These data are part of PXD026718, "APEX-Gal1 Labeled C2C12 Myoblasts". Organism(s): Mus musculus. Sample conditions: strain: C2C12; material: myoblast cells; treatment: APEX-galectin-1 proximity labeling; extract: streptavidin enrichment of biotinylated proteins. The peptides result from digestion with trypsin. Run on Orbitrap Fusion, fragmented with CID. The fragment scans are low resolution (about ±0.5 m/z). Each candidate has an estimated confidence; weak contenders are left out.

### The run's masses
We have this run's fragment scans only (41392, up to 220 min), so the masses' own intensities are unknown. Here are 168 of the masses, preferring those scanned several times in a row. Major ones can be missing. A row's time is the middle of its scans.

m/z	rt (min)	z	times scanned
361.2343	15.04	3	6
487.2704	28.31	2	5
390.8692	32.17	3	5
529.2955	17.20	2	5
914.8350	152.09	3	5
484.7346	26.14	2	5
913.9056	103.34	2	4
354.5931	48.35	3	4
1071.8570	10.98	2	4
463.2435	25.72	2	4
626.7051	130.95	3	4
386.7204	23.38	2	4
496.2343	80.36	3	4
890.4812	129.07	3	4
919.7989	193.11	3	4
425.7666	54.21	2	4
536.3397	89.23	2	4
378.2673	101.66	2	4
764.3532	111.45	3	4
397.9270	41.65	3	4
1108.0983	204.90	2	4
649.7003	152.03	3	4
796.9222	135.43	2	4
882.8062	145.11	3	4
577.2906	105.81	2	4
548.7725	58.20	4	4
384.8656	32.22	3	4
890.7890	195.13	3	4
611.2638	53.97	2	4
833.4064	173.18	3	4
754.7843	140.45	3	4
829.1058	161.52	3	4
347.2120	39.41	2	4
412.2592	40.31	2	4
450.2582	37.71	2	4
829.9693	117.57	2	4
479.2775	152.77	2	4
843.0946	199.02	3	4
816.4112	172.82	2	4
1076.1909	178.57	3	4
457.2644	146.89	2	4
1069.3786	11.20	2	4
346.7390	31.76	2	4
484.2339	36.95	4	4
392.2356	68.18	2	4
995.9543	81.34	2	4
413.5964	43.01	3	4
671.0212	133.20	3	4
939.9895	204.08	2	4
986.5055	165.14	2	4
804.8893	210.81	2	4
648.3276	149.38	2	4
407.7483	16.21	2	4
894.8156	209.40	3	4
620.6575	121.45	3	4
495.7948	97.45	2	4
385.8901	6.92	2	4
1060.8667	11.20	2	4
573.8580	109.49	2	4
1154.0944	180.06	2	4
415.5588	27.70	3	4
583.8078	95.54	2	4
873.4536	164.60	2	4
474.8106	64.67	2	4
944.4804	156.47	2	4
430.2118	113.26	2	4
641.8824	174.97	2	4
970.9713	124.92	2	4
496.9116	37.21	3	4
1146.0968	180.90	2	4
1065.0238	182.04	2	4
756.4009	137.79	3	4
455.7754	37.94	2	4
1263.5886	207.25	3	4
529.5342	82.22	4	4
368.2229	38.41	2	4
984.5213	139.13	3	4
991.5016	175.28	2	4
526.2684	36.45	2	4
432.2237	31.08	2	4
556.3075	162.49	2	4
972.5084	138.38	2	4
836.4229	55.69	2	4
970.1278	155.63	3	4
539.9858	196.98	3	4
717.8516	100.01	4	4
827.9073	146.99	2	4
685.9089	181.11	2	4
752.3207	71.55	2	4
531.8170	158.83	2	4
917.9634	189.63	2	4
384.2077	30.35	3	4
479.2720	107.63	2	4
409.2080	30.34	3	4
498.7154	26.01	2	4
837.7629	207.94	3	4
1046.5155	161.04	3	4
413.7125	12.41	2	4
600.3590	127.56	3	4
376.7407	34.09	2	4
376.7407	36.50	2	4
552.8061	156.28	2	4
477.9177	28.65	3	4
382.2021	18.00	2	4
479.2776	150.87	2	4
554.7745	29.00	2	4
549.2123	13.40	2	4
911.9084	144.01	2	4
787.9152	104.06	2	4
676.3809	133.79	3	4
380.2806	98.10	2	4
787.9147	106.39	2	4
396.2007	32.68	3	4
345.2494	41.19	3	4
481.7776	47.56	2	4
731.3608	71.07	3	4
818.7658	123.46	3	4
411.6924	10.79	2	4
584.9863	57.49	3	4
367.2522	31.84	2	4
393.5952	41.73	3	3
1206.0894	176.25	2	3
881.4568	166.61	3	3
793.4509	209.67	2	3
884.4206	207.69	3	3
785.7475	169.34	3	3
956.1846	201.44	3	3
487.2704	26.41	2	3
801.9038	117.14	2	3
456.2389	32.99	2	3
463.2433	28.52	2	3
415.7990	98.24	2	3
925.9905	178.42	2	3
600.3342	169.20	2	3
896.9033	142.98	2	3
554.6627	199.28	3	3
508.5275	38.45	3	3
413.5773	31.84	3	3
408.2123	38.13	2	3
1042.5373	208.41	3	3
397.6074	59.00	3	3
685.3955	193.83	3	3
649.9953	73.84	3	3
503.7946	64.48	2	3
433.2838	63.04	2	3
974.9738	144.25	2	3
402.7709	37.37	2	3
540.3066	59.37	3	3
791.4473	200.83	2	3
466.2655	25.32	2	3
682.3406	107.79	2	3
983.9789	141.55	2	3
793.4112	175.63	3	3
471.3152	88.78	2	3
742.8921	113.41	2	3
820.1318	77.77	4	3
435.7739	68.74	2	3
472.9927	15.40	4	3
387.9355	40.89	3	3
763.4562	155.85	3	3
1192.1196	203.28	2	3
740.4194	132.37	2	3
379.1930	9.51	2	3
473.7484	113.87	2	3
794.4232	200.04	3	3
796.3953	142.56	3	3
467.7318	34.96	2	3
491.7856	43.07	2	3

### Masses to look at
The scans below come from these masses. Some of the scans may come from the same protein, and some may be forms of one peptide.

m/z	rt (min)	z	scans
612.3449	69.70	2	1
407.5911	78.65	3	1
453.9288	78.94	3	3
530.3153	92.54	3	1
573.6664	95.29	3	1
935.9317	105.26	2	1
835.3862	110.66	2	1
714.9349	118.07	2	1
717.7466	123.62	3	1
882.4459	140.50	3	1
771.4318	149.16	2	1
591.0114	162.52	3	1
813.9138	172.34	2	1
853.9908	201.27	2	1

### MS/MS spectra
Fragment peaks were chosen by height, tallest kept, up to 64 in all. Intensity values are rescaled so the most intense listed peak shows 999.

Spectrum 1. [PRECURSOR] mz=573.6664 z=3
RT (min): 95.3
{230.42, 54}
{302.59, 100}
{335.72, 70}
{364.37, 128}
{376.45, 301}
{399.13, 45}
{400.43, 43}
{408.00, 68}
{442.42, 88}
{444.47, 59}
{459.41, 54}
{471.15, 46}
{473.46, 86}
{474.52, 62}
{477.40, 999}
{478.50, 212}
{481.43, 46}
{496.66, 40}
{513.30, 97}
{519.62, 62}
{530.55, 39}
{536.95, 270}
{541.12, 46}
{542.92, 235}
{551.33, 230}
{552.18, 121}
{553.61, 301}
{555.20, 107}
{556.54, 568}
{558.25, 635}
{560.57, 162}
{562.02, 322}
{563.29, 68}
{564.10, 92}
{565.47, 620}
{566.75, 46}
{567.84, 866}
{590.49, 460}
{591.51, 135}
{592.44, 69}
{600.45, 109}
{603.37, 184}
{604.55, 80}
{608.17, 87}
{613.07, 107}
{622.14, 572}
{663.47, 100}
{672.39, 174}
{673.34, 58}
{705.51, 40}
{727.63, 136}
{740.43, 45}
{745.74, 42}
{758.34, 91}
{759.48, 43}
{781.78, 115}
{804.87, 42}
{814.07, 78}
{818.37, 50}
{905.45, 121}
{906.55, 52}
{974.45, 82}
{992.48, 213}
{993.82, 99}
Leading candidate: (tmt)-GIAEGTFSHLTK(tmt) (99%)
From: Leucine-rich repeat transmembrane protein FLRT2 (Flrt2, Q8BLU0)
Peak annotations:
{230.42, 54} ?
{302.59, 100} ?
{335.72, 70} ?
{364.37, 128} y4^2
{376.45, 301} y1
{399.13, 45} ?
{400.43, 43} b2
{408.00, 68} y5^2
{442.42, 88} ?
{444.47, 59} b7-H2O^2
{459.41, 54} y2-H2O
{471.15, 46} ?
{473.46, 86} ?
{474.52, 62} ?
{477.40, 999} y2
{478.50, 212} y2 isotope
{481.43, 46} y6^2
{496.66, 40} ?
{513.30, 97} ?
{519.62, 62} ?
{530.55, 39} ?
{536.95, 270} ?
{541.12, 46} ?
{542.92, 235} ?
{551.33, 230} ?
{552.18, 121} ?
{553.61, 301} ?
{555.20, 107} ?
{556.54, 568} b9-H2O^2
{558.25, 635} ?
{560.57, 162} y8^2
{562.02, 322} ?
{563.29, 68} ?
{564.10, 92} ?
{565.47, 620} b9^2
{566.75, 46} ?
{567.84, 866} precursor-H2O^3
{590.49, 460} y3
{591.51, 135} y3 isotope
{592.44, 69} ?
{600.45, 109} b4
{603.37, 184} ?
{604.55, 80} ?
{608.17, 87} ?
{613.07, 107} b10-H2O^2
{622.14, 572} b10^2
{663.47, 100} b11-H2O^2
{672.39, 174} b11^2
{673.34, 58} ?
{705.51, 40} ?
{727.63, 136} y4
{740.43, 45} ?
{745.74, 42} ?
{758.34, 91} b6
{759.48, 43} b6 isotope
{781.78, 115} ?
{804.87, 42} ?
{814.07, 78} ?
{818.37, 50} ?
{905.45, 121} b7
{906.55, 52} b7 isotope
{974.45, 82} ?
{992.48, 213} b8
{993.82, 99} ?

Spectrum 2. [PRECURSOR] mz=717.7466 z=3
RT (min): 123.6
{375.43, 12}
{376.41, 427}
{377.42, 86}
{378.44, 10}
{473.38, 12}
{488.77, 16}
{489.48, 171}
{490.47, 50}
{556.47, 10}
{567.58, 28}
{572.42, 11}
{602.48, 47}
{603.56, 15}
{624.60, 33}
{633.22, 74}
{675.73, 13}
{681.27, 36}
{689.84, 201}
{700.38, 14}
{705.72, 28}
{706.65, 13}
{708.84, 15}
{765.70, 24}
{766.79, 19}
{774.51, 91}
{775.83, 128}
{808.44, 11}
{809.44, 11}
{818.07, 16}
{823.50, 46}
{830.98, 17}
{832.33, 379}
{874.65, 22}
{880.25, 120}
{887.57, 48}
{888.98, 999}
Leading candidate: (tmt)-KAYVEANQMLGDLIK(tmt) (40%); alternatively K(tmt)AYVEANQMLGDLIK(tmt) (35%); alternatively anything else (25%)
Too few site-determining ions to place the modification firmly.
From: Pyruvate carboxylase, mitochondrial (Pc, Q05920), if the peptide is right
Peak annotations under the best match:
{375.43, 12} ?
{376.41, 427} y1
{377.42, 86} y1 isotope
{378.44, 10} ?
{473.38, 12} ?
{488.77, 16} ?
{489.48, 171} y2
{490.47, 50} y2 isotope
{556.47, 10} ?
{567.58, 28} b8^2
{572.42, 11} ?
{602.48, 47} y3
{603.56, 15} y3 isotope
{624.60, 33} ?
{633.22, 74} ?
{675.73, 13} ?
{681.27, 36} ?
{689.84, 201} b10^2
{700.38, 14} ?
{705.72, 28} ?
{706.65, 13} ?
{708.84, 15} ?
{765.70, 24} ?
{766.79, 19} ?
{774.51, 91} y5
{775.83, 128} b12^2
{808.44, 11} ?
{809.44, 11} ?
{818.07, 16} ?
{823.50, 46} ?
{830.98, 17} ?
{832.33, 379} b13^2
{874.65, 22} ?
{880.25, 120} ?
{887.57, 48} y6
{888.98, 999} ?

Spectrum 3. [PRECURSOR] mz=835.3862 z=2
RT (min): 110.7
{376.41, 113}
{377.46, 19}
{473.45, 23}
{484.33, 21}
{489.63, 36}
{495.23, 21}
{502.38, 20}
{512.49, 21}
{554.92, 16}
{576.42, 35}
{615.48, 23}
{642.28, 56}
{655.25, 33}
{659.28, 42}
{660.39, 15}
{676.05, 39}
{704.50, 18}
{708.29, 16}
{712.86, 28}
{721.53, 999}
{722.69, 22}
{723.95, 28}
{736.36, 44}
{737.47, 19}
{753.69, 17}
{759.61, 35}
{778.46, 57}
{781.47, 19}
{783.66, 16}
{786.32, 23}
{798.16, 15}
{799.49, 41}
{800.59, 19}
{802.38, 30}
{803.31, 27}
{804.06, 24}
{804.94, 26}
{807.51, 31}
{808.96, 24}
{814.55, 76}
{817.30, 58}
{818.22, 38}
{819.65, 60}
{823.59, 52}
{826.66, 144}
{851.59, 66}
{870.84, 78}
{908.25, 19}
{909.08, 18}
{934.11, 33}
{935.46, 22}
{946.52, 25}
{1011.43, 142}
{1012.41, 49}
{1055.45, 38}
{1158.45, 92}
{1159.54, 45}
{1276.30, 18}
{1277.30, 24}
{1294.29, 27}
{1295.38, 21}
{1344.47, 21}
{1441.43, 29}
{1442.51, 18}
Leading candidate: NNPWFC(cam)DC(cam)SIK(tmt) (99%)
From: Leucine-rich repeat transmembrane protein FLRT2 (Flrt2, Q8BLU0)
Peak annotations:
{376.41, 113} y1
{377.46, 19} y1 isotope
{473.45, 23} ?
{484.33, 21} a4
{489.63, 36} ?
{495.23, 21} b4-NH3
{502.38, 20} ?
{512.49, 21} ?
{554.92, 16} ?
{576.42, 35} y3
{615.48, 23} ?
{642.28, 56} b5-NH3
{655.25, 33} ?
{659.28, 42} b5
{660.39, 15} b5 isotope
{676.05, 39} ?
{704.50, 18} ?
{708.29, 16} ?
{712.86, 28} ?
{721.53, 999} y9^2
{722.69, 22} ?
{723.95, 28} ?
{736.36, 44} y4
{737.47, 19} y4 isotope
{753.69, 17} ?
{759.61, 35} ?
{778.46, 57} y10^2
{781.47, 19} ?
{783.66, 16} ?
{786.32, 23} ?
{798.16, 15} ?
{799.49, 41} ?
{800.59, 19} ?
{802.38, 30} b6-NH3
{803.31, 27} ?
{804.06, 24} ?
{804.94, 26} ?
{807.51, 31} ?
{808.96, 24} ?
{814.55, 76} ?
{817.30, 58} ?
{818.22, 38} ?
{819.65, 60} ?
{823.59, 52} ?
{826.66, 144} precursor-H2O^2
{851.59, 66} y5
{870.84, 78} ?
{908.25, 19} ?
{909.08, 18} ?
{934.11, 33} ?
{935.46, 22} ?
{946.52, 25} ?
{1011.43, 142} y6
{1012.41, 49} y6 isotope
{1055.45, 38} ?
{1158.45, 92} y7
{1159.54, 45} y7 isotope
{1276.30, 18} ?
{1277.30, 24} ?
{1294.29, 27} ?
{1295.38, 21} ?
{1344.47, 21} ?
{1441.43, 29} ?
{1442.51, 18} ?

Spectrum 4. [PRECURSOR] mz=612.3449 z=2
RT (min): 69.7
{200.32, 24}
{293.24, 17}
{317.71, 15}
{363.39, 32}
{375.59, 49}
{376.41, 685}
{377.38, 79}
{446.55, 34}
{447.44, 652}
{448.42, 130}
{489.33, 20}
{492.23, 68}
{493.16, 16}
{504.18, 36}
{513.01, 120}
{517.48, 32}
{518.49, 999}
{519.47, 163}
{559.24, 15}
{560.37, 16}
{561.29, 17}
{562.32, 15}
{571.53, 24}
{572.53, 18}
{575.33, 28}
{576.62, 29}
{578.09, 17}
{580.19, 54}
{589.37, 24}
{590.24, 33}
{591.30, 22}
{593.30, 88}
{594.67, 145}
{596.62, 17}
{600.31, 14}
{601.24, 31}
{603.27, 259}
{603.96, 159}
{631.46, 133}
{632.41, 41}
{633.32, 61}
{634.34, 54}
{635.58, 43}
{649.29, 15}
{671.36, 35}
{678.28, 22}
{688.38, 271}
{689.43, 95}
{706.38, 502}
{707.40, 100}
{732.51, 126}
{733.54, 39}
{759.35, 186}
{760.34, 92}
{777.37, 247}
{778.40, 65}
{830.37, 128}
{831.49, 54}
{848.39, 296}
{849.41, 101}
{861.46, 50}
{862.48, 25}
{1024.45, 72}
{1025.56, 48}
Leading candidate: AQYETIAAK(tmt) (99%)
From: Desmin (Des, P31001)
Peak annotations:
{200.32, 24} ?
{293.24, 17} ?
{317.71, 15} ?
{363.39, 32} ?
{375.59, 49} ?
{376.41, 685} y1
{377.38, 79} y1 isotope
{446.55, 34} ?
{447.44, 652} y2
{448.42, 130} y2 isotope
{489.33, 20} ?
{492.23, 68} b4
{493.16, 16} b4 isotope
{504.18, 36} ?
{513.01, 120} y7^2
{517.48, 32} ?
{518.49, 999} y3
{519.47, 163} y3 isotope
{559.24, 15} ?
{560.37, 16} ?
{561.29, 17} ?
{562.32, 15} ?
{571.53, 24} ?
{572.53, 18} ?
{575.33, 28} b5-H2O
{576.62, 29} ?
{578.09, 17} ?
{580.19, 54} ?
{589.37, 24} ?
{590.24, 33} ?
{591.30, 22} ?
{593.30, 88} b5
{594.67, 145} ?
{596.62, 17} ?
{600.31, 14} ?
{601.24, 31} ?
{603.27, 259} precursor-H2O^2
{603.96, 159} ?
{631.46, 133} y4
{632.41, 41} y4 isotope
{633.32, 61} ?
{634.34, 54} ?
{635.58, 43} ?
{649.29, 15} ?
{671.36, 35} ?
{678.28, 22} ?
{688.38, 271} b6-H2O
{689.43, 95} b6-H2O isotope
{706.38, 502} b6
{707.40, 100} b6 isotope
{732.51, 126} y5
{733.54, 39} y5 isotope
{759.35, 186} b7-H2O
{760.34, 92} ?
{777.37, 247} b7
{778.40, 65} b7 isotope
{830.37, 128} b8-H2O
{831.49, 54} ?
{848.39, 296} b8
{849.41, 101} b8 isotope
{861.46, 50} y6
{862.48, 25} y6 isotope
{1024.45, 72} ?
{1025.56, 48} ?

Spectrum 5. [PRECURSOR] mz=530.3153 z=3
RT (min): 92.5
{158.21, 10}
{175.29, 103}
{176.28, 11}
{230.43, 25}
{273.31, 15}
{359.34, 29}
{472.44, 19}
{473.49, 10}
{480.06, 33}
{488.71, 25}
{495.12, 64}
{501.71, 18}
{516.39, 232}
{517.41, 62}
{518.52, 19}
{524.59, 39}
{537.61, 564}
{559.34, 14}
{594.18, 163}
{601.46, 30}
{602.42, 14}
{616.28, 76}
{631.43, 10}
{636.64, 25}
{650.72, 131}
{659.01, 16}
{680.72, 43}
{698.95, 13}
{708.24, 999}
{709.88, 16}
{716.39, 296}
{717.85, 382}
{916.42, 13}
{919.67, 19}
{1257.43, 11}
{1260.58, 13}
Leading candidate: (tmt)-ELEK(tmt)DLIDR (99%)
From: Pyruvate carboxylase, mitochondrial (Pc, Q05920)
Peak annotations:
{158.21, 10} ?
{175.29, 103} y1
{176.28, 11} ?
{230.43, 25} ?
{273.31, 15} ?
{359.34, 29} b1
{472.44, 19} b2
{473.49, 10} ?
{480.06, 33} b4^2
{488.71, 25} ?
{495.12, 64} y6^2
{501.71, 18} ?
{516.39, 232} y4
{517.41, 62} y4 isotope
{518.52, 19} ?
{524.59, 39} precursor-H2O^3
{537.61, 564} b5^2
{559.34, 14} ?
{594.18, 163} b6^2
{601.46, 30} b3
{602.42, 14} b3 isotope
{616.28, 76} y8^2
{631.43, 10} y5
{636.64, 25} ?
{650.72, 131} b7^2
{659.01, 16} ?
{680.72, 43} ?
{698.95, 13} ?
{708.24, 999} b8^2
{709.88, 16} ?
{716.39, 296} ?
{717.85, 382} ?
{916.42, 13} ?
{919.67, 19} ?
{1257.43, 11} ?
{1260.58, 13} ?

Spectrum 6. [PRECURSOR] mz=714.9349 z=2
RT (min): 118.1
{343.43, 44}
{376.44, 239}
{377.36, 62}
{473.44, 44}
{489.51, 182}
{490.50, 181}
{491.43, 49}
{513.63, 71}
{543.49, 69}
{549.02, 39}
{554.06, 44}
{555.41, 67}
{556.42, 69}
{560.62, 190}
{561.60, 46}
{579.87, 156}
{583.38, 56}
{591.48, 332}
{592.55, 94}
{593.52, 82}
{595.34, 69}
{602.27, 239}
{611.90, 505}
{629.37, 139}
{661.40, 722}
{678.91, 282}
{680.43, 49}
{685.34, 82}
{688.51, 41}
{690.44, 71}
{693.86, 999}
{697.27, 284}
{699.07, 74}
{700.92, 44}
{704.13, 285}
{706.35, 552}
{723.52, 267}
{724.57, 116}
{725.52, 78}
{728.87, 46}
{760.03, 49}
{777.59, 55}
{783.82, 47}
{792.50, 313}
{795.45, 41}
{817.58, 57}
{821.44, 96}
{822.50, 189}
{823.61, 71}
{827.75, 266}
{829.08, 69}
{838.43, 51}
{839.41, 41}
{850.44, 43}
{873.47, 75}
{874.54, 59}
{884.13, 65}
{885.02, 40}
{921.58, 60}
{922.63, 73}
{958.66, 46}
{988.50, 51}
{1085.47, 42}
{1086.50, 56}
Leading candidate: LIVDGNLLTNK(tmt) (99%)
From: Leucine-rich repeat transmembrane protein FLRT2 (Flrt2, Q8BLU0)
Peak annotations:
{343.43, 44} ?
{376.44, 239} y1
{377.36, 62} y1 isotope
{473.44, 44} y2-NH3
{489.51, 182} ?
{490.50, 181} ?
{491.43, 49} ?
{513.63, 71} ?
{543.49, 69} ?
{549.02, 39} ?
{554.06, 44} ?
{555.41, 67} ?
{556.42, 69} ?
{560.62, 190} ?
{561.60, 46} ?
{579.87, 156} ?
{583.38, 56} ?
{591.48, 332} y3
{592.55, 94} y3 isotope
{593.52, 82} ?
{595.34, 69} b6-NH3
{602.27, 239} y9^2
{611.90, 505} ?
{629.37, 139} ?
{661.40, 722} ?
{678.91, 282} ?
{680.43, 49} ?
{685.34, 82} ?
{688.51, 41} ?
{690.44, 71} ?
{693.86, 999} ?
{697.27, 284} ?
{699.07, 74} ?
{700.92, 44} ?
{704.13, 285} ?
{706.35, 552} precursor-H2O^2
{723.52, 267} ?
{724.57, 116} ?
{725.52, 78} ?
{728.87, 46} ?
{760.03, 49} ?
{777.59, 55} ?
{783.82, 47} ?
{792.50, 313} ?
{795.45, 41} ?
{817.58, 57} y5
{821.44, 96} b8-NH3
{822.50, 189} ?
{823.61, 71} ?
{827.75, 266} ?
{829.08, 69} ?
{838.43, 51} ?
{839.41, 41} ?
{850.44, 43} ?
{873.47, 75} ?
{874.54, 59} ?
{884.13, 65} ?
{885.02, 40} ?
{921.58, 60} b9-H2O
{922.63, 73} b9-NH3
{958.66, 46} ?
{988.50, 51} ?
{1085.47, 42} ?
{1086.50, 56} ?

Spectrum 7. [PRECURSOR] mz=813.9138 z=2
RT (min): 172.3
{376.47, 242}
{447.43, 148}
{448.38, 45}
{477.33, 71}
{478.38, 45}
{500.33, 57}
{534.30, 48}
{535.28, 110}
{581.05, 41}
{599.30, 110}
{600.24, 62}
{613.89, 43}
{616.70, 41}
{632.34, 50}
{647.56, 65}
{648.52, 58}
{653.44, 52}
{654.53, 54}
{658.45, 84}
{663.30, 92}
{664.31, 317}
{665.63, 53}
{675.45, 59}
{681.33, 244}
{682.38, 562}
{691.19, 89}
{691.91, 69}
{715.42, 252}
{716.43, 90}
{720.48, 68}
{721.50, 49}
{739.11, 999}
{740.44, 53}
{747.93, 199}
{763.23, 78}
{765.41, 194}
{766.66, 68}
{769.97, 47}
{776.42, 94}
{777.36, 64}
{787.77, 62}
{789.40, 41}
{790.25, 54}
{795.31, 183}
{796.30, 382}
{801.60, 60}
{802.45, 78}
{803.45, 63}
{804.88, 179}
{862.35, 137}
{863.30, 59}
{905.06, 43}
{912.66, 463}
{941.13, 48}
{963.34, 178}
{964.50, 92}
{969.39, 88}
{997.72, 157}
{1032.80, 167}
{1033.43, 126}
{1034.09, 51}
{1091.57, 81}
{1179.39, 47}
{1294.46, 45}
Leading candidate: (tmt)-DFTATFGPLDSLN (99%)
From: Pyruvate carboxylase, mitochondrial (Pc, Q05920)
Peak annotations:
{376.47, 242} ?
{447.43, 148} ?
{448.38, 45} ?
{477.33, 71} ?
{478.38, 45} ?
{500.33, 57} ?
{534.30, 48} ?
{535.28, 110} ?
{581.05, 41} ?
{599.30, 110} ?
{600.24, 62} ?
{613.89, 43} ?
{616.70, 41} ?
{632.34, 50} ?
{647.56, 65} ?
{648.52, 58} ?
{653.44, 52} ?
{654.53, 54} ?
{658.45, 84} y6
{663.30, 92} ?
{664.31, 317} b4
{665.63, 53} ?
{675.45, 59} ?
{681.33, 244} ?
{682.38, 562} ?
{691.19, 89} ?
{691.91, 69} ?
{715.42, 252} y7
{716.43, 90} y7 isotope
{720.48, 68} ?
{721.50, 49} ?
{739.11, 999} ?
{740.44, 53} ?
{747.93, 199} ?
{763.23, 78} ?
{765.41, 194} b5
{766.66, 68} ?
{769.97, 47} ?
{776.42, 94} ?
{777.36, 64} ?
{787.77, 62} ?
{789.40, 41} ?
{790.25, 54} ?
{795.31, 183} ?
{796.30, 382} ?
{801.60, 60} ?
{802.45, 78} ?
{803.45, 63} ?
{804.88, 179} precursor-H2O^2
{862.35, 137} y8
{863.30, 59} y8 isotope
{905.06, 43} ?
{912.66, 463} b6
{941.13, 48} ?
{963.34, 178} y9
{964.50, 92} y9 isotope
{969.39, 88} b7
{997.72, 157} ?
{1032.80, 167} ?
{1033.43, 126} ?
{1034.09, 51} ?
{1091.57, 81} ?
{1179.39, 47} ?
{1294.46, 45} b10

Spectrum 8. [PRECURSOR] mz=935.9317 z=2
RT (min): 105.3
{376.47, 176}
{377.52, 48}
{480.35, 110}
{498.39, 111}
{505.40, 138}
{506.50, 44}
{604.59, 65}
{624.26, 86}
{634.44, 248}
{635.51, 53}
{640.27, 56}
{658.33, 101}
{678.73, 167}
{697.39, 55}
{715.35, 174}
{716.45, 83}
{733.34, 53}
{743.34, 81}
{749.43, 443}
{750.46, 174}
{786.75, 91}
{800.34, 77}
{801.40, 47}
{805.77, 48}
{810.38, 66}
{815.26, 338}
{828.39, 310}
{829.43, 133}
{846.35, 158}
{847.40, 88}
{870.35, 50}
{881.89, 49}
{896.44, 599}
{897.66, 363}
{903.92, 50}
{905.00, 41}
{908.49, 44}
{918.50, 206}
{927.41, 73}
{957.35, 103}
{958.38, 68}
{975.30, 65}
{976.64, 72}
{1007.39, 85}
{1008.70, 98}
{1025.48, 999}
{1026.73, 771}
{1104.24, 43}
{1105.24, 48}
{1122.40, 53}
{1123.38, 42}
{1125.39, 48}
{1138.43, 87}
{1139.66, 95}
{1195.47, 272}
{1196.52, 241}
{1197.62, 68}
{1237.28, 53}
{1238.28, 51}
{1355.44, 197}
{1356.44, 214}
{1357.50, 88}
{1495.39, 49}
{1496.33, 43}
Leading candidate: ELGSEC(cam)GIEFDEEK(tmt) (99%)
From: Dolichyl-diphosphooligosaccharide--protein glycosyltransferase 48 kDa subunit (Ddost, O54734)
Peak annotations:
{376.47, 176} y1
{377.52, 48} y1 isotope
{480.35, 110} ?
{498.39, 111} b5-H2O
{505.40, 138} y2
{506.50, 44} y2 isotope
{604.59, 65} ?
{624.26, 86} ?
{634.44, 248} y3
{635.51, 53} y3 isotope
{640.27, 56} ?
{658.33, 101} b6-H2O
{678.73, 167} y9^2
{697.39, 55} ?
{715.35, 174} b7-H2O
{716.45, 83} b7-H2O isotope
{733.34, 53} b7
{743.34, 81} y10^2
{749.43, 443} y4
{750.46, 174} y4 isotope
{786.75, 91} y11^2
{800.34, 77} ?
{801.40, 47} ?
{805.77, 48} ?
{810.38, 66} ?
{815.26, 338} y12^2
{828.39, 310} b8-H2O
{829.43, 133} b8-H2O isotope
{846.35, 158} b8
{847.40, 88} b8 isotope
{870.35, 50} ?
{881.89, 49} ?
{896.44, 599} y5
{897.66, 363} ?
{903.92, 50} ?
{905.00, 41} ?
{908.49, 44} ?
{918.50, 206} ?
{927.41, 73} ?
{957.35, 103} b9-H2O
{958.38, 68} b9-H2O isotope
{975.30, 65} b9
{976.64, 72} ?
{1007.39, 85} y6-H2O
{1008.70, 98} ?
{1025.48, 999} y6
{1026.73, 771} ?
{1104.24, 43} ?
{1105.24, 48} ?
{1122.40, 53} b10
{1123.38, 42} b10 isotope
{1125.39, 48} ?
{1138.43, 87} y7
{1139.66, 95} ?
{1195.47, 272} y8
{1196.52, 241} y8 isotope
{1197.62, 68} ?
{1237.28, 53} ?
{1238.28, 51} ?
{1355.44, 197} y9
{1356.44, 214} ?
{1357.50, 88} ?
{1495.39, 49} b13
{1496.33, 43} b13 isotope

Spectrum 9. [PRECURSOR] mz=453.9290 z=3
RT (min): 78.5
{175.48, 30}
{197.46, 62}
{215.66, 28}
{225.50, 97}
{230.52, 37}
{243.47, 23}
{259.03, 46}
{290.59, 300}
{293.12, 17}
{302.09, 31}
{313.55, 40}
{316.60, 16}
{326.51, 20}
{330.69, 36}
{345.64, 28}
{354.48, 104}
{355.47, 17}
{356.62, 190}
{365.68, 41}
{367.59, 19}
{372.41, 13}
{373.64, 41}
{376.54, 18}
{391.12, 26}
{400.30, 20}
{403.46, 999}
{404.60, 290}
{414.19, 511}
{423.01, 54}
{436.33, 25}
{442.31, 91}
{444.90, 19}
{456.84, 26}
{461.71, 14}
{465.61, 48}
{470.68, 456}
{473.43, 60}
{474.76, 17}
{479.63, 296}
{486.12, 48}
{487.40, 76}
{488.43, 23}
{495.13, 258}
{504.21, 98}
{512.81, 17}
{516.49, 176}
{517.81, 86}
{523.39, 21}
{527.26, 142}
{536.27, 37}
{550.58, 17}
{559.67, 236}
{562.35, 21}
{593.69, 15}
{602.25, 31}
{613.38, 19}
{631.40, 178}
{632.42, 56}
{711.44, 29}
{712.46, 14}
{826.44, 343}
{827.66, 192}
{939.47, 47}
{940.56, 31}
Against scan 5, the neutral mass is about 229.16 Da lighter. Recurring here: that scan's y1, y4, y5 and y6^2. Shifted by that mass, divided by the ion's charge: scan 5's b2 to 243.47, b4^2 to 365.68, b5^2 to 423.01, b6^2 to 479.63, b7^2 to 536.27.
Leading candidate: ELEK(tmt)DLIDR (98%)
From: Pyruvate carboxylase, mitochondrial (Pc, Q05920)
Peak annotations:
{175.48, 30} y1
{197.46, 62} ?
{215.66, 28} ?
{225.50, 97} ?
{230.52, 37} ?
{243.47, 23} b2
{259.03, 46} y4^2
{290.59, 300} y2
{293.12, 17} ?
{302.09, 31} ?
{313.55, 40} ?
{316.60, 16} ?
{326.51, 20} ?
{330.69, 36} ?
{345.64, 28} ?
{354.48, 104} ?
{355.47, 17} ?
{356.62, 190} b4-H2O^2
{365.68, 41} b4^2
{367.59, 19} ?
{372.41, 13} ?
{373.64, 41} ?
{376.54, 18} ?
{391.12, 26} ?
{400.30, 20} ?
{403.46, 999} y3
{404.60, 290} y3 isotope
{414.19, 511} b5-H2O^2
{423.01, 54} b5^2
{436.33, 25} ?
{442.31, 91} ?
{444.90, 19} ?
{456.84, 26} ?
{461.71, 14} ?
{465.61, 48} ?
{470.68, 456} b6-H2O^2
{473.43, 60} ?
{474.76, 17} ?
{479.63, 296} b6^2
{486.12, 48} ?
{487.40, 76} ?
{488.43, 23} ?
{495.13, 258} y6^2
{504.21, 98} ?
{512.81, 17} ?
{516.49, 176} y4
{517.81, 86} ?
{523.39, 21} ?
{527.26, 142} b7-H2O^2
{536.27, 37} b7^2
{550.58, 17} ?
{559.67, 236} y7^2
{562.35, 21} ?
{593.69, 15} ?
{602.25, 31} ?
{613.38, 19} ?
{631.40, 178} y5
{632.42, 56} y5 isotope
{711.44, 29} ?
{712.46, 14} ?
{826.44, 343} ?
{827.66, 192} ?
{939.47, 47} ?
{940.56, 31} ?

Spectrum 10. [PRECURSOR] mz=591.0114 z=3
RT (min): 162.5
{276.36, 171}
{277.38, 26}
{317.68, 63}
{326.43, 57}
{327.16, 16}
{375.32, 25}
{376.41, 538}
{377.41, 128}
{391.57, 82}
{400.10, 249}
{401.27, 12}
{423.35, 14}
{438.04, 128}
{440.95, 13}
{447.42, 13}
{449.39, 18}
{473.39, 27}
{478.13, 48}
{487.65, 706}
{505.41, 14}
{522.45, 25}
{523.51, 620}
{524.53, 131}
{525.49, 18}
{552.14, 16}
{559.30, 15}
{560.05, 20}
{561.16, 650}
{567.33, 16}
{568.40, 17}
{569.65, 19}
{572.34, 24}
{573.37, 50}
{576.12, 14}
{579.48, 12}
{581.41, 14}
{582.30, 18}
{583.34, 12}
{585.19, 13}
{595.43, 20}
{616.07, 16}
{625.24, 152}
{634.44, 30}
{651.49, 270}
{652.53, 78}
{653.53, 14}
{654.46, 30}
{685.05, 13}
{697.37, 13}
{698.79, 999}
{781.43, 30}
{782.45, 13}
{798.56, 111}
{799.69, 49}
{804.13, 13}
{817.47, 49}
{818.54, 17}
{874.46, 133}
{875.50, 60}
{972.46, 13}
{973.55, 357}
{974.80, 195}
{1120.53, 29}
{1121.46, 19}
Leading candidate: (tmt)-LPDVYGVFQFK(tmt) (99%)
From: Dolichyl-diphosphooligosaccharide--protein glycosyltransferase 48 kDa subunit (Ddost, O54734)
Peak annotations:
{276.36, 171} ?
{277.38, 26} ?
{317.68, 63} ?
{326.43, 57} y3^2
{327.16, 16} ?
{375.32, 25} ?
{376.41, 538} y1
{377.41, 128} y1 isotope
{391.57, 82} ?
{400.10, 249} y4^2
{401.27, 12} ?
{423.35, 14} ?
{438.04, 128} b6^2
{440.95, 13} ?
{447.42, 13} ?
{449.39, 18} ?
{473.39, 27} ?
{478.13, 48} y6^2
{487.65, 706} b7^2
{505.41, 14} ?
{522.45, 25} ?
{523.51, 620} y2
{524.53, 131} y2 isotope
{525.49, 18} ?
{552.14, 16} ?
{559.30, 15} ?
{560.05, 20} ?
{561.16, 650} b8^2
{567.33, 16} ?
{568.40, 17} ?
{569.65, 19} ?
{572.34, 24} ?
{573.37, 50} ?
{576.12, 14} ?
{579.48, 12} ?
{581.41, 14} ?
{582.30, 18} ?
{583.34, 12} ?
{585.19, 13} ?
{595.43, 20} ?
{616.07, 16} ?
{625.24, 152} b9^2
{634.44, 30} y3-NH3
{651.49, 270} y3
{652.53, 78} y3 isotope
{653.53, 14} ?
{654.46, 30} b4
{685.05, 13} ?
{697.37, 13} ?
{698.79, 999} b10^2
{781.43, 30} y4-NH3
{782.45, 13} y4-NH3 isotope
{798.56, 111} y4
{799.69, 49} y4 isotope
{804.13, 13} ?
{817.47, 49} b5
{818.54, 17} b5 isotope
{874.46, 133} b6
{875.50, 60} b6 isotope
{972.46, 13} ?
{973.55, 357} b7
{974.80, 195} ?
{1120.53, 29} b8
{1121.46, 19} b8 isotope

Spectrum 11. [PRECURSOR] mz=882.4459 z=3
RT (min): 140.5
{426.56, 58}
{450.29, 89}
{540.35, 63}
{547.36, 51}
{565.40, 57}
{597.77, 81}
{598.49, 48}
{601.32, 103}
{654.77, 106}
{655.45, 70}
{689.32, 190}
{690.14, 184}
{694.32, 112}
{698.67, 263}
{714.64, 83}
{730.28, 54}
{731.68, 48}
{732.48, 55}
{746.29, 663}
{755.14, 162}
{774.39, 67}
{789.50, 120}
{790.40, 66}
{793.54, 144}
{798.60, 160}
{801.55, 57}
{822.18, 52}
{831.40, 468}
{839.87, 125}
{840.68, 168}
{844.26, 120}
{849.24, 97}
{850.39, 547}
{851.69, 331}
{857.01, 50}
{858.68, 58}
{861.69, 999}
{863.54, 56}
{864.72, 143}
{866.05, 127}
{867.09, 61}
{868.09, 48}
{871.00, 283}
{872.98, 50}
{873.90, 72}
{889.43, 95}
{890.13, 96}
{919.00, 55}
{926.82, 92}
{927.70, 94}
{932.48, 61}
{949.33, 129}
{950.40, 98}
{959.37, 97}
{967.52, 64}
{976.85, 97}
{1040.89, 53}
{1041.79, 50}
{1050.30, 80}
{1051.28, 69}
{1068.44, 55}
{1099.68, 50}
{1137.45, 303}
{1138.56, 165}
Leading candidate: (tmt)-LEELHLDDNSISTVGVEDGAFR (99%)
From: Leucine-rich repeat transmembrane protein FLRT2 (Flrt2, Q8BLU0)
Peak annotations:
{426.56, 58} ?
{450.29, 89} y4
{540.35, 63} b7^2
{547.36, 51} ?
{565.40, 57} y5
{597.77, 81} b8^2
{598.49, 48} ?
{601.32, 103} b3
{654.77, 106} b9^2
{655.45, 70} ?
{689.32, 190} ?
{690.14, 184} ?
{694.32, 112} y6
{698.67, 263} b10^2
{714.64, 83} ?
{730.28, 54} ?
{731.68, 48} ?
{732.48, 55} ?
{746.29, 663} b11-H2O^2 or b11-NH3^2
{755.14, 162} b11^2
{774.39, 67} ?
{789.50, 120} b12-H2O^2
{790.40, 66} ?
{793.54, 144} y7
{798.60, 160} b12^2
{801.55, 57} ?
{822.18, 52} ?
{831.40, 468} ?
{839.87, 125} b13-H2O^2
{840.68, 168} ?
{844.26, 120} ?
{849.24, 97} b13^2
{850.39, 547} y8
{851.69, 331} b5
{857.01, 50} ?
{858.68, 58} ?
{861.69, 999} ?
{863.54, 56} ?
{864.72, 143} ?
{866.05, 127} ?
{867.09, 61} ?
{868.09, 48} ?
{871.00, 283} ?
{872.98, 50} ?
{873.90, 72} ?
{889.43, 95} ?
{890.13, 96} ?
{919.00, 55} ?
{926.82, 92} b15^2
{927.70, 94} ?
{932.48, 61} y9-NH3
{949.33, 129} y9
{950.40, 98} y9 isotope
{959.37, 97} ?
{967.52, 64} ?
{976.85, 97} b16^2
{1040.89, 53} ?
{1041.79, 50} ?
{1050.30, 80} y10
{1051.28, 69} ?
{1068.44, 55} ?
{1099.68, 50} ?
{1137.45, 303} y11
{1138.56, 165} y11 isotope

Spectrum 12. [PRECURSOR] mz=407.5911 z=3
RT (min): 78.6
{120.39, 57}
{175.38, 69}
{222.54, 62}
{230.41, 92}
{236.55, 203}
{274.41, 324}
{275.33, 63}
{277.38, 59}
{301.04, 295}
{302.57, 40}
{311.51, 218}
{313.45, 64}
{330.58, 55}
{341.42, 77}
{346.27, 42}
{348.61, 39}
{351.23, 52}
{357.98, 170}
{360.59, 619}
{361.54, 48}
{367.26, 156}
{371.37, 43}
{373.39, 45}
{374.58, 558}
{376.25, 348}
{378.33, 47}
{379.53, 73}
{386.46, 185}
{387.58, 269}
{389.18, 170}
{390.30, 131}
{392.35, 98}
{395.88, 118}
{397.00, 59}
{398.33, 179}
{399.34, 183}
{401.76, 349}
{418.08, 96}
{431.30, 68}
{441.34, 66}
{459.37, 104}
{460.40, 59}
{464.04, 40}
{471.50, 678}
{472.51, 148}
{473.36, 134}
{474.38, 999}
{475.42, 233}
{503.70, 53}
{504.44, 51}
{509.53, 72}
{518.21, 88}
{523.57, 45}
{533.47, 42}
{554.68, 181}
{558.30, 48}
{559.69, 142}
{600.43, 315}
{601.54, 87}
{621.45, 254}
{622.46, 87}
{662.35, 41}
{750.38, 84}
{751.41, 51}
Leading candidate: LK(tmt)EFSIVR (99%)
From: Leucine-rich repeat transmembrane protein FLRT2 (Flrt2, Q8BLU0)
Peak annotations:
{120.39, 57} ?
{175.38, 69} y1
{222.54, 62} ?
{230.41, 92} ?
{236.55, 203} b2^2
{274.41, 324} y2
{275.33, 63} ?
{277.38, 59} ?
{301.04, 295} b3^2
{302.57, 40} ?
{311.51, 218} y5^2
{313.45, 64} ?
{330.58, 55} ?
{341.42, 77} ?
{346.27, 42} ?
{348.61, 39} ?
{351.23, 52} ?
{357.98, 170} ?
{360.59, 619} ?
{361.54, 48} ?
{367.26, 156} ?
{371.37, 43} ?
{373.39, 45} ?
{374.58, 558} b4^2
{376.25, 348} ?
{378.33, 47} ?
{379.53, 73} ?
{386.46, 185} ?
{387.58, 269} y3
{389.18, 170} ?
{390.30, 131} ?
{392.35, 98} ?
{395.88, 118} ?
{397.00, 59} ?
{398.33, 179} ?
{399.34, 183} ?
{401.76, 349} precursor-H2O^3
{418.08, 96} b5^2
{431.30, 68} ?
{441.34, 66} ?
{459.37, 104} ?
{460.40, 59} ?
{464.04, 40} ?
{471.50, 678} b2
{472.51, 148} b2 isotope
{473.36, 134} ?
{474.38, 999} y4 or b6^2
{475.42, 233} ?
{503.70, 53} ?
{504.44, 51} ?
{509.53, 72} ?
{518.21, 88} ?
{523.57, 45} ?
{533.47, 42} ?
{554.68, 181} y7^2
{558.30, 48} ?
{559.69, 142} ?
{600.43, 315} b3
{601.54, 87} b3 isotope
{621.45, 254} y5
{622.46, 87} y5 isotope
{662.35, 41} ?
{750.38, 84} y6
{751.41, 51} y6 isotope

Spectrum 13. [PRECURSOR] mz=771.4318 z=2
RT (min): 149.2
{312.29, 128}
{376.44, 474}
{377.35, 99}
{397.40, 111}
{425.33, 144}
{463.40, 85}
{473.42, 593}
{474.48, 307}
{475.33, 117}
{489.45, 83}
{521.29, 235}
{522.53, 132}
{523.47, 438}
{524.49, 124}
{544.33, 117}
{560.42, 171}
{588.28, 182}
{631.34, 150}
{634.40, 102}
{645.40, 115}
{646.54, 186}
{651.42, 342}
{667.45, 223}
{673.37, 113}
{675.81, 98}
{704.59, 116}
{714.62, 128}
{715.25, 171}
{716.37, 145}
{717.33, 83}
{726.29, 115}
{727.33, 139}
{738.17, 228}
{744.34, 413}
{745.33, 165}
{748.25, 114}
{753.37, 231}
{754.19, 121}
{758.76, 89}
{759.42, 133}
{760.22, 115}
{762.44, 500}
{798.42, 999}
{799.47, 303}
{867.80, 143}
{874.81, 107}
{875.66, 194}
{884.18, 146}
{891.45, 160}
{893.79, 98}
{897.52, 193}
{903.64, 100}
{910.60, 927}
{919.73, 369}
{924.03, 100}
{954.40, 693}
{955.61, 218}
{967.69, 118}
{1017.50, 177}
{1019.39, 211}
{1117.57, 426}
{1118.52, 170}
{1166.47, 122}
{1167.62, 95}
Against scan 10, the neutral mass is about 229.16 Da lighter. Recurring here: scan 10's y1, y2, y3 and y4. Shifted by that mass: scan 10's b4 to 425.33, b5 to 588.28, b6 to 645.40, b7 to 744.34, b8 to 891.45.
Leading candidate: LPDVYGVFQFK(tmt) (99%)
From: Dolichyl-diphosphooligosaccharide--protein glycosyltransferase 48 kDa subunit (Ddost, O54734)
Peak annotations:
{312.29, 128} ?
{376.44, 474} y1
{377.35, 99} y1 isotope
{397.40, 111} ?
{425.33, 144} b4
{463.40, 85} ?
{473.42, 593} ?
{474.48, 307} ?
{475.33, 117} ?
{489.45, 83} ?
{521.29, 235} ?
{522.53, 132} ?
{523.47, 438} y2
{524.49, 124} y2 isotope
{544.33, 117} ?
{560.42, 171} ?
{588.28, 182} b5
{631.34, 150} ?
{634.40, 102} ?
{645.40, 115} b6
{646.54, 186} ?
{651.42, 342} y3
{667.45, 223} ?
{673.37, 113} ?
{675.81, 98} ?
{704.59, 116} ?
{714.62, 128} ?
{715.25, 171} ?
{716.37, 145} ?
{717.33, 83} ?
{726.29, 115} b7-H2O
{727.33, 139} ?
{738.17, 228} ?
{744.34, 413} b7
{745.33, 165} b7 isotope
{748.25, 114} ?
{753.37, 231} ?
{754.19, 121} ?
{758.76, 89} ?
{759.42, 133} ?
{760.22, 115} ?
{762.44, 500} precursor-H2O^2
{798.42, 999} y4
{799.47, 303} y4 isotope
{867.80, 143} ?
{874.81, 107} ?
{875.66, 194} ?
{884.18, 146} ?
{891.45, 160} b8
{893.79, 98} ?
{897.52, 193} y5
{903.64, 100} ?
{910.60, 927} ?
{919.73, 369} ?
{924.03, 100} ?
{954.40, 693} y6
{955.61, 218} ?
{967.69, 118} ?
{1017.50, 177} ?
{1019.39, 211} ?
{1117.57, 426} y7
{1118.52, 170} y7 isotope
{1166.47, 122} b10
{1167.62, 95} b10 isotope

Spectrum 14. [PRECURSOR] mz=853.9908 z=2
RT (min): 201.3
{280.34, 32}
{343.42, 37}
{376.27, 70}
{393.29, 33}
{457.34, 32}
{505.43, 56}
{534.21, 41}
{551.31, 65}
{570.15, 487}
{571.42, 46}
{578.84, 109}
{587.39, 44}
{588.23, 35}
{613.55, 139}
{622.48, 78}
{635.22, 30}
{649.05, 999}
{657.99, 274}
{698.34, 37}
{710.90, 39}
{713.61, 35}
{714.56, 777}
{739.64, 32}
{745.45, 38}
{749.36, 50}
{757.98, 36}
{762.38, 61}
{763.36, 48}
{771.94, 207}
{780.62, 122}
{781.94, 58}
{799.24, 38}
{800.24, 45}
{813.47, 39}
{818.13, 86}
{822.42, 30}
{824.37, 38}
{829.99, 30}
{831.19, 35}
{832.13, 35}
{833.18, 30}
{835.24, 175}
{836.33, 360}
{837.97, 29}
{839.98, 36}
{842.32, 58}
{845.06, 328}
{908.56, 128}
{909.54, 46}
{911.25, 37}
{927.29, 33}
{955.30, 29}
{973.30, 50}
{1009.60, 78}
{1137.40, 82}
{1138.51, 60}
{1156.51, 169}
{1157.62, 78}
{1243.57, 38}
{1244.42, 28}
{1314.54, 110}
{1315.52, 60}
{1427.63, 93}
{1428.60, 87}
Leading candidate: (tmt)-INLPIQTFSALNF (99%)
From: Desmin (Des, P31001)
Peak annotations:
{280.34, 32} ?
{343.42, 37} ?
{376.27, 70} ?
{393.29, 33} ?
{457.34, 32} ?
{505.43, 56} ?
{534.21, 41} y5-NH3
{551.31, 65} y5
{570.15, 487} b3
{571.42, 46} ?
{578.84, 109} ?
{587.39, 44} ?
{588.23, 35} ?
{613.55, 139} ?
{622.48, 78} ?
{635.22, 30} ?
{649.05, 999} b4-H2O
{657.99, 274} ?
{698.34, 37} y6
{710.90, 39} ?
{713.61, 35} ?
{714.56, 777} ?
{739.64, 32} ?
{745.45, 38} ?
{749.36, 50} ?
{757.98, 36} ?
{762.38, 61} b5-H2O
{763.36, 48} ?
{771.94, 207} ?
{780.62, 122} b5
{781.94, 58} ?
{799.24, 38} y7
{800.24, 45} ?
{813.47, 39} ?
{818.13, 86} ?
{822.42, 30} ?
{824.37, 38} ?
{829.99, 30} ?
{831.19, 35} ?
{832.13, 35} ?
{833.18, 30} ?
{835.24, 175} ?
{836.33, 360} ?
{837.97, 29} ?
{839.98, 36} ?
{842.32, 58} ?
{845.06, 328} precursor-H2O^2
{908.56, 128} b6
{909.54, 46} b6 isotope
{911.25, 37} ?
{927.29, 33} y8
{955.30, 29} ?
{973.30, 50} ?
{1009.60, 78} b7
{1137.40, 82} y10
{1138.51, 60} ?
{1156.51, 169} b8
{1157.62, 78} b8 isotope
{1243.57, 38} b9
{1244.42, 28} b9 isotope
{1314.54, 110} b10
{1315.52, 60} b10 isotope
{1427.63, 93} b11
{1428.60, 87} b11 isotope

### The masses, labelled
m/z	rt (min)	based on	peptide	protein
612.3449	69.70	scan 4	AQYETIAAK(tmt)	Des
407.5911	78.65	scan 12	LK(tmt)EFSIVR	Flrt2
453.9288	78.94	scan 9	ELEK(tmt)DLIDR	Pc
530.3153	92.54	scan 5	(tmt)-ELEK(tmt)DLIDR	Pc
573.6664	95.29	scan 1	(tmt)-GIAEGTFSHLTK(tmt)	Flrt2
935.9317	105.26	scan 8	ELGSEC(cam)GIEFDEEK(tmt)	Ddost
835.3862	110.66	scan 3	NNPWFC(cam)DC(cam)SIK(tmt)	Flrt2
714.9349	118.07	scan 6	LIVDGNLLTNK(tmt)	Flrt2
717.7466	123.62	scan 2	(tmt)-KAYVEANQMLGDLIK(tmt) (only a guess)	Pc, if the peptide is right
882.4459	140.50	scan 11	(tmt)-LEELHLDDNSISTVGVEDGAFR	Flrt2
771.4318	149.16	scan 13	LPDVYGVFQFK(tmt)	Ddost
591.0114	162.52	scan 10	(tmt)-LPDVYGVFQFK(tmt)	Ddost
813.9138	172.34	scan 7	(tmt)-DFTATFGPLDSLN	Pc
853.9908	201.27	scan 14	(tmt)-INLPIQTFSALNF	Des

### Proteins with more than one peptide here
- Scans 1, 3, 6, 11 and 12: 5 peptides of Leucine-rich repeat transmembrane protein FLRT2 (Flrt2, Q8BLU0). These scans cover residues 135-156, 209-239 and 309-319 of its 660 residues.
- Scans 4 and 14: 2 peptides of Desmin (Des, P31001). These scans cover residues 278-286 and 415-427 of its 469 residues.
- Scans 5, 7 and 9: 2 peptides of Pyruvate carboxylase, mitochondrial (Pc, Q05920). These scans cover residues 989-997 and 1022-1034 of its 1178 residues. Scan 2 may belong here too.
- Scans 8, 10 and 13: 2 peptides of Dolichyl-diphosphooligosaccharide--protein glycosyltransferase 48 kDa subunit (Ddost, O54734). These scans cover residues 125-138 and 366-376 of its 441 residues.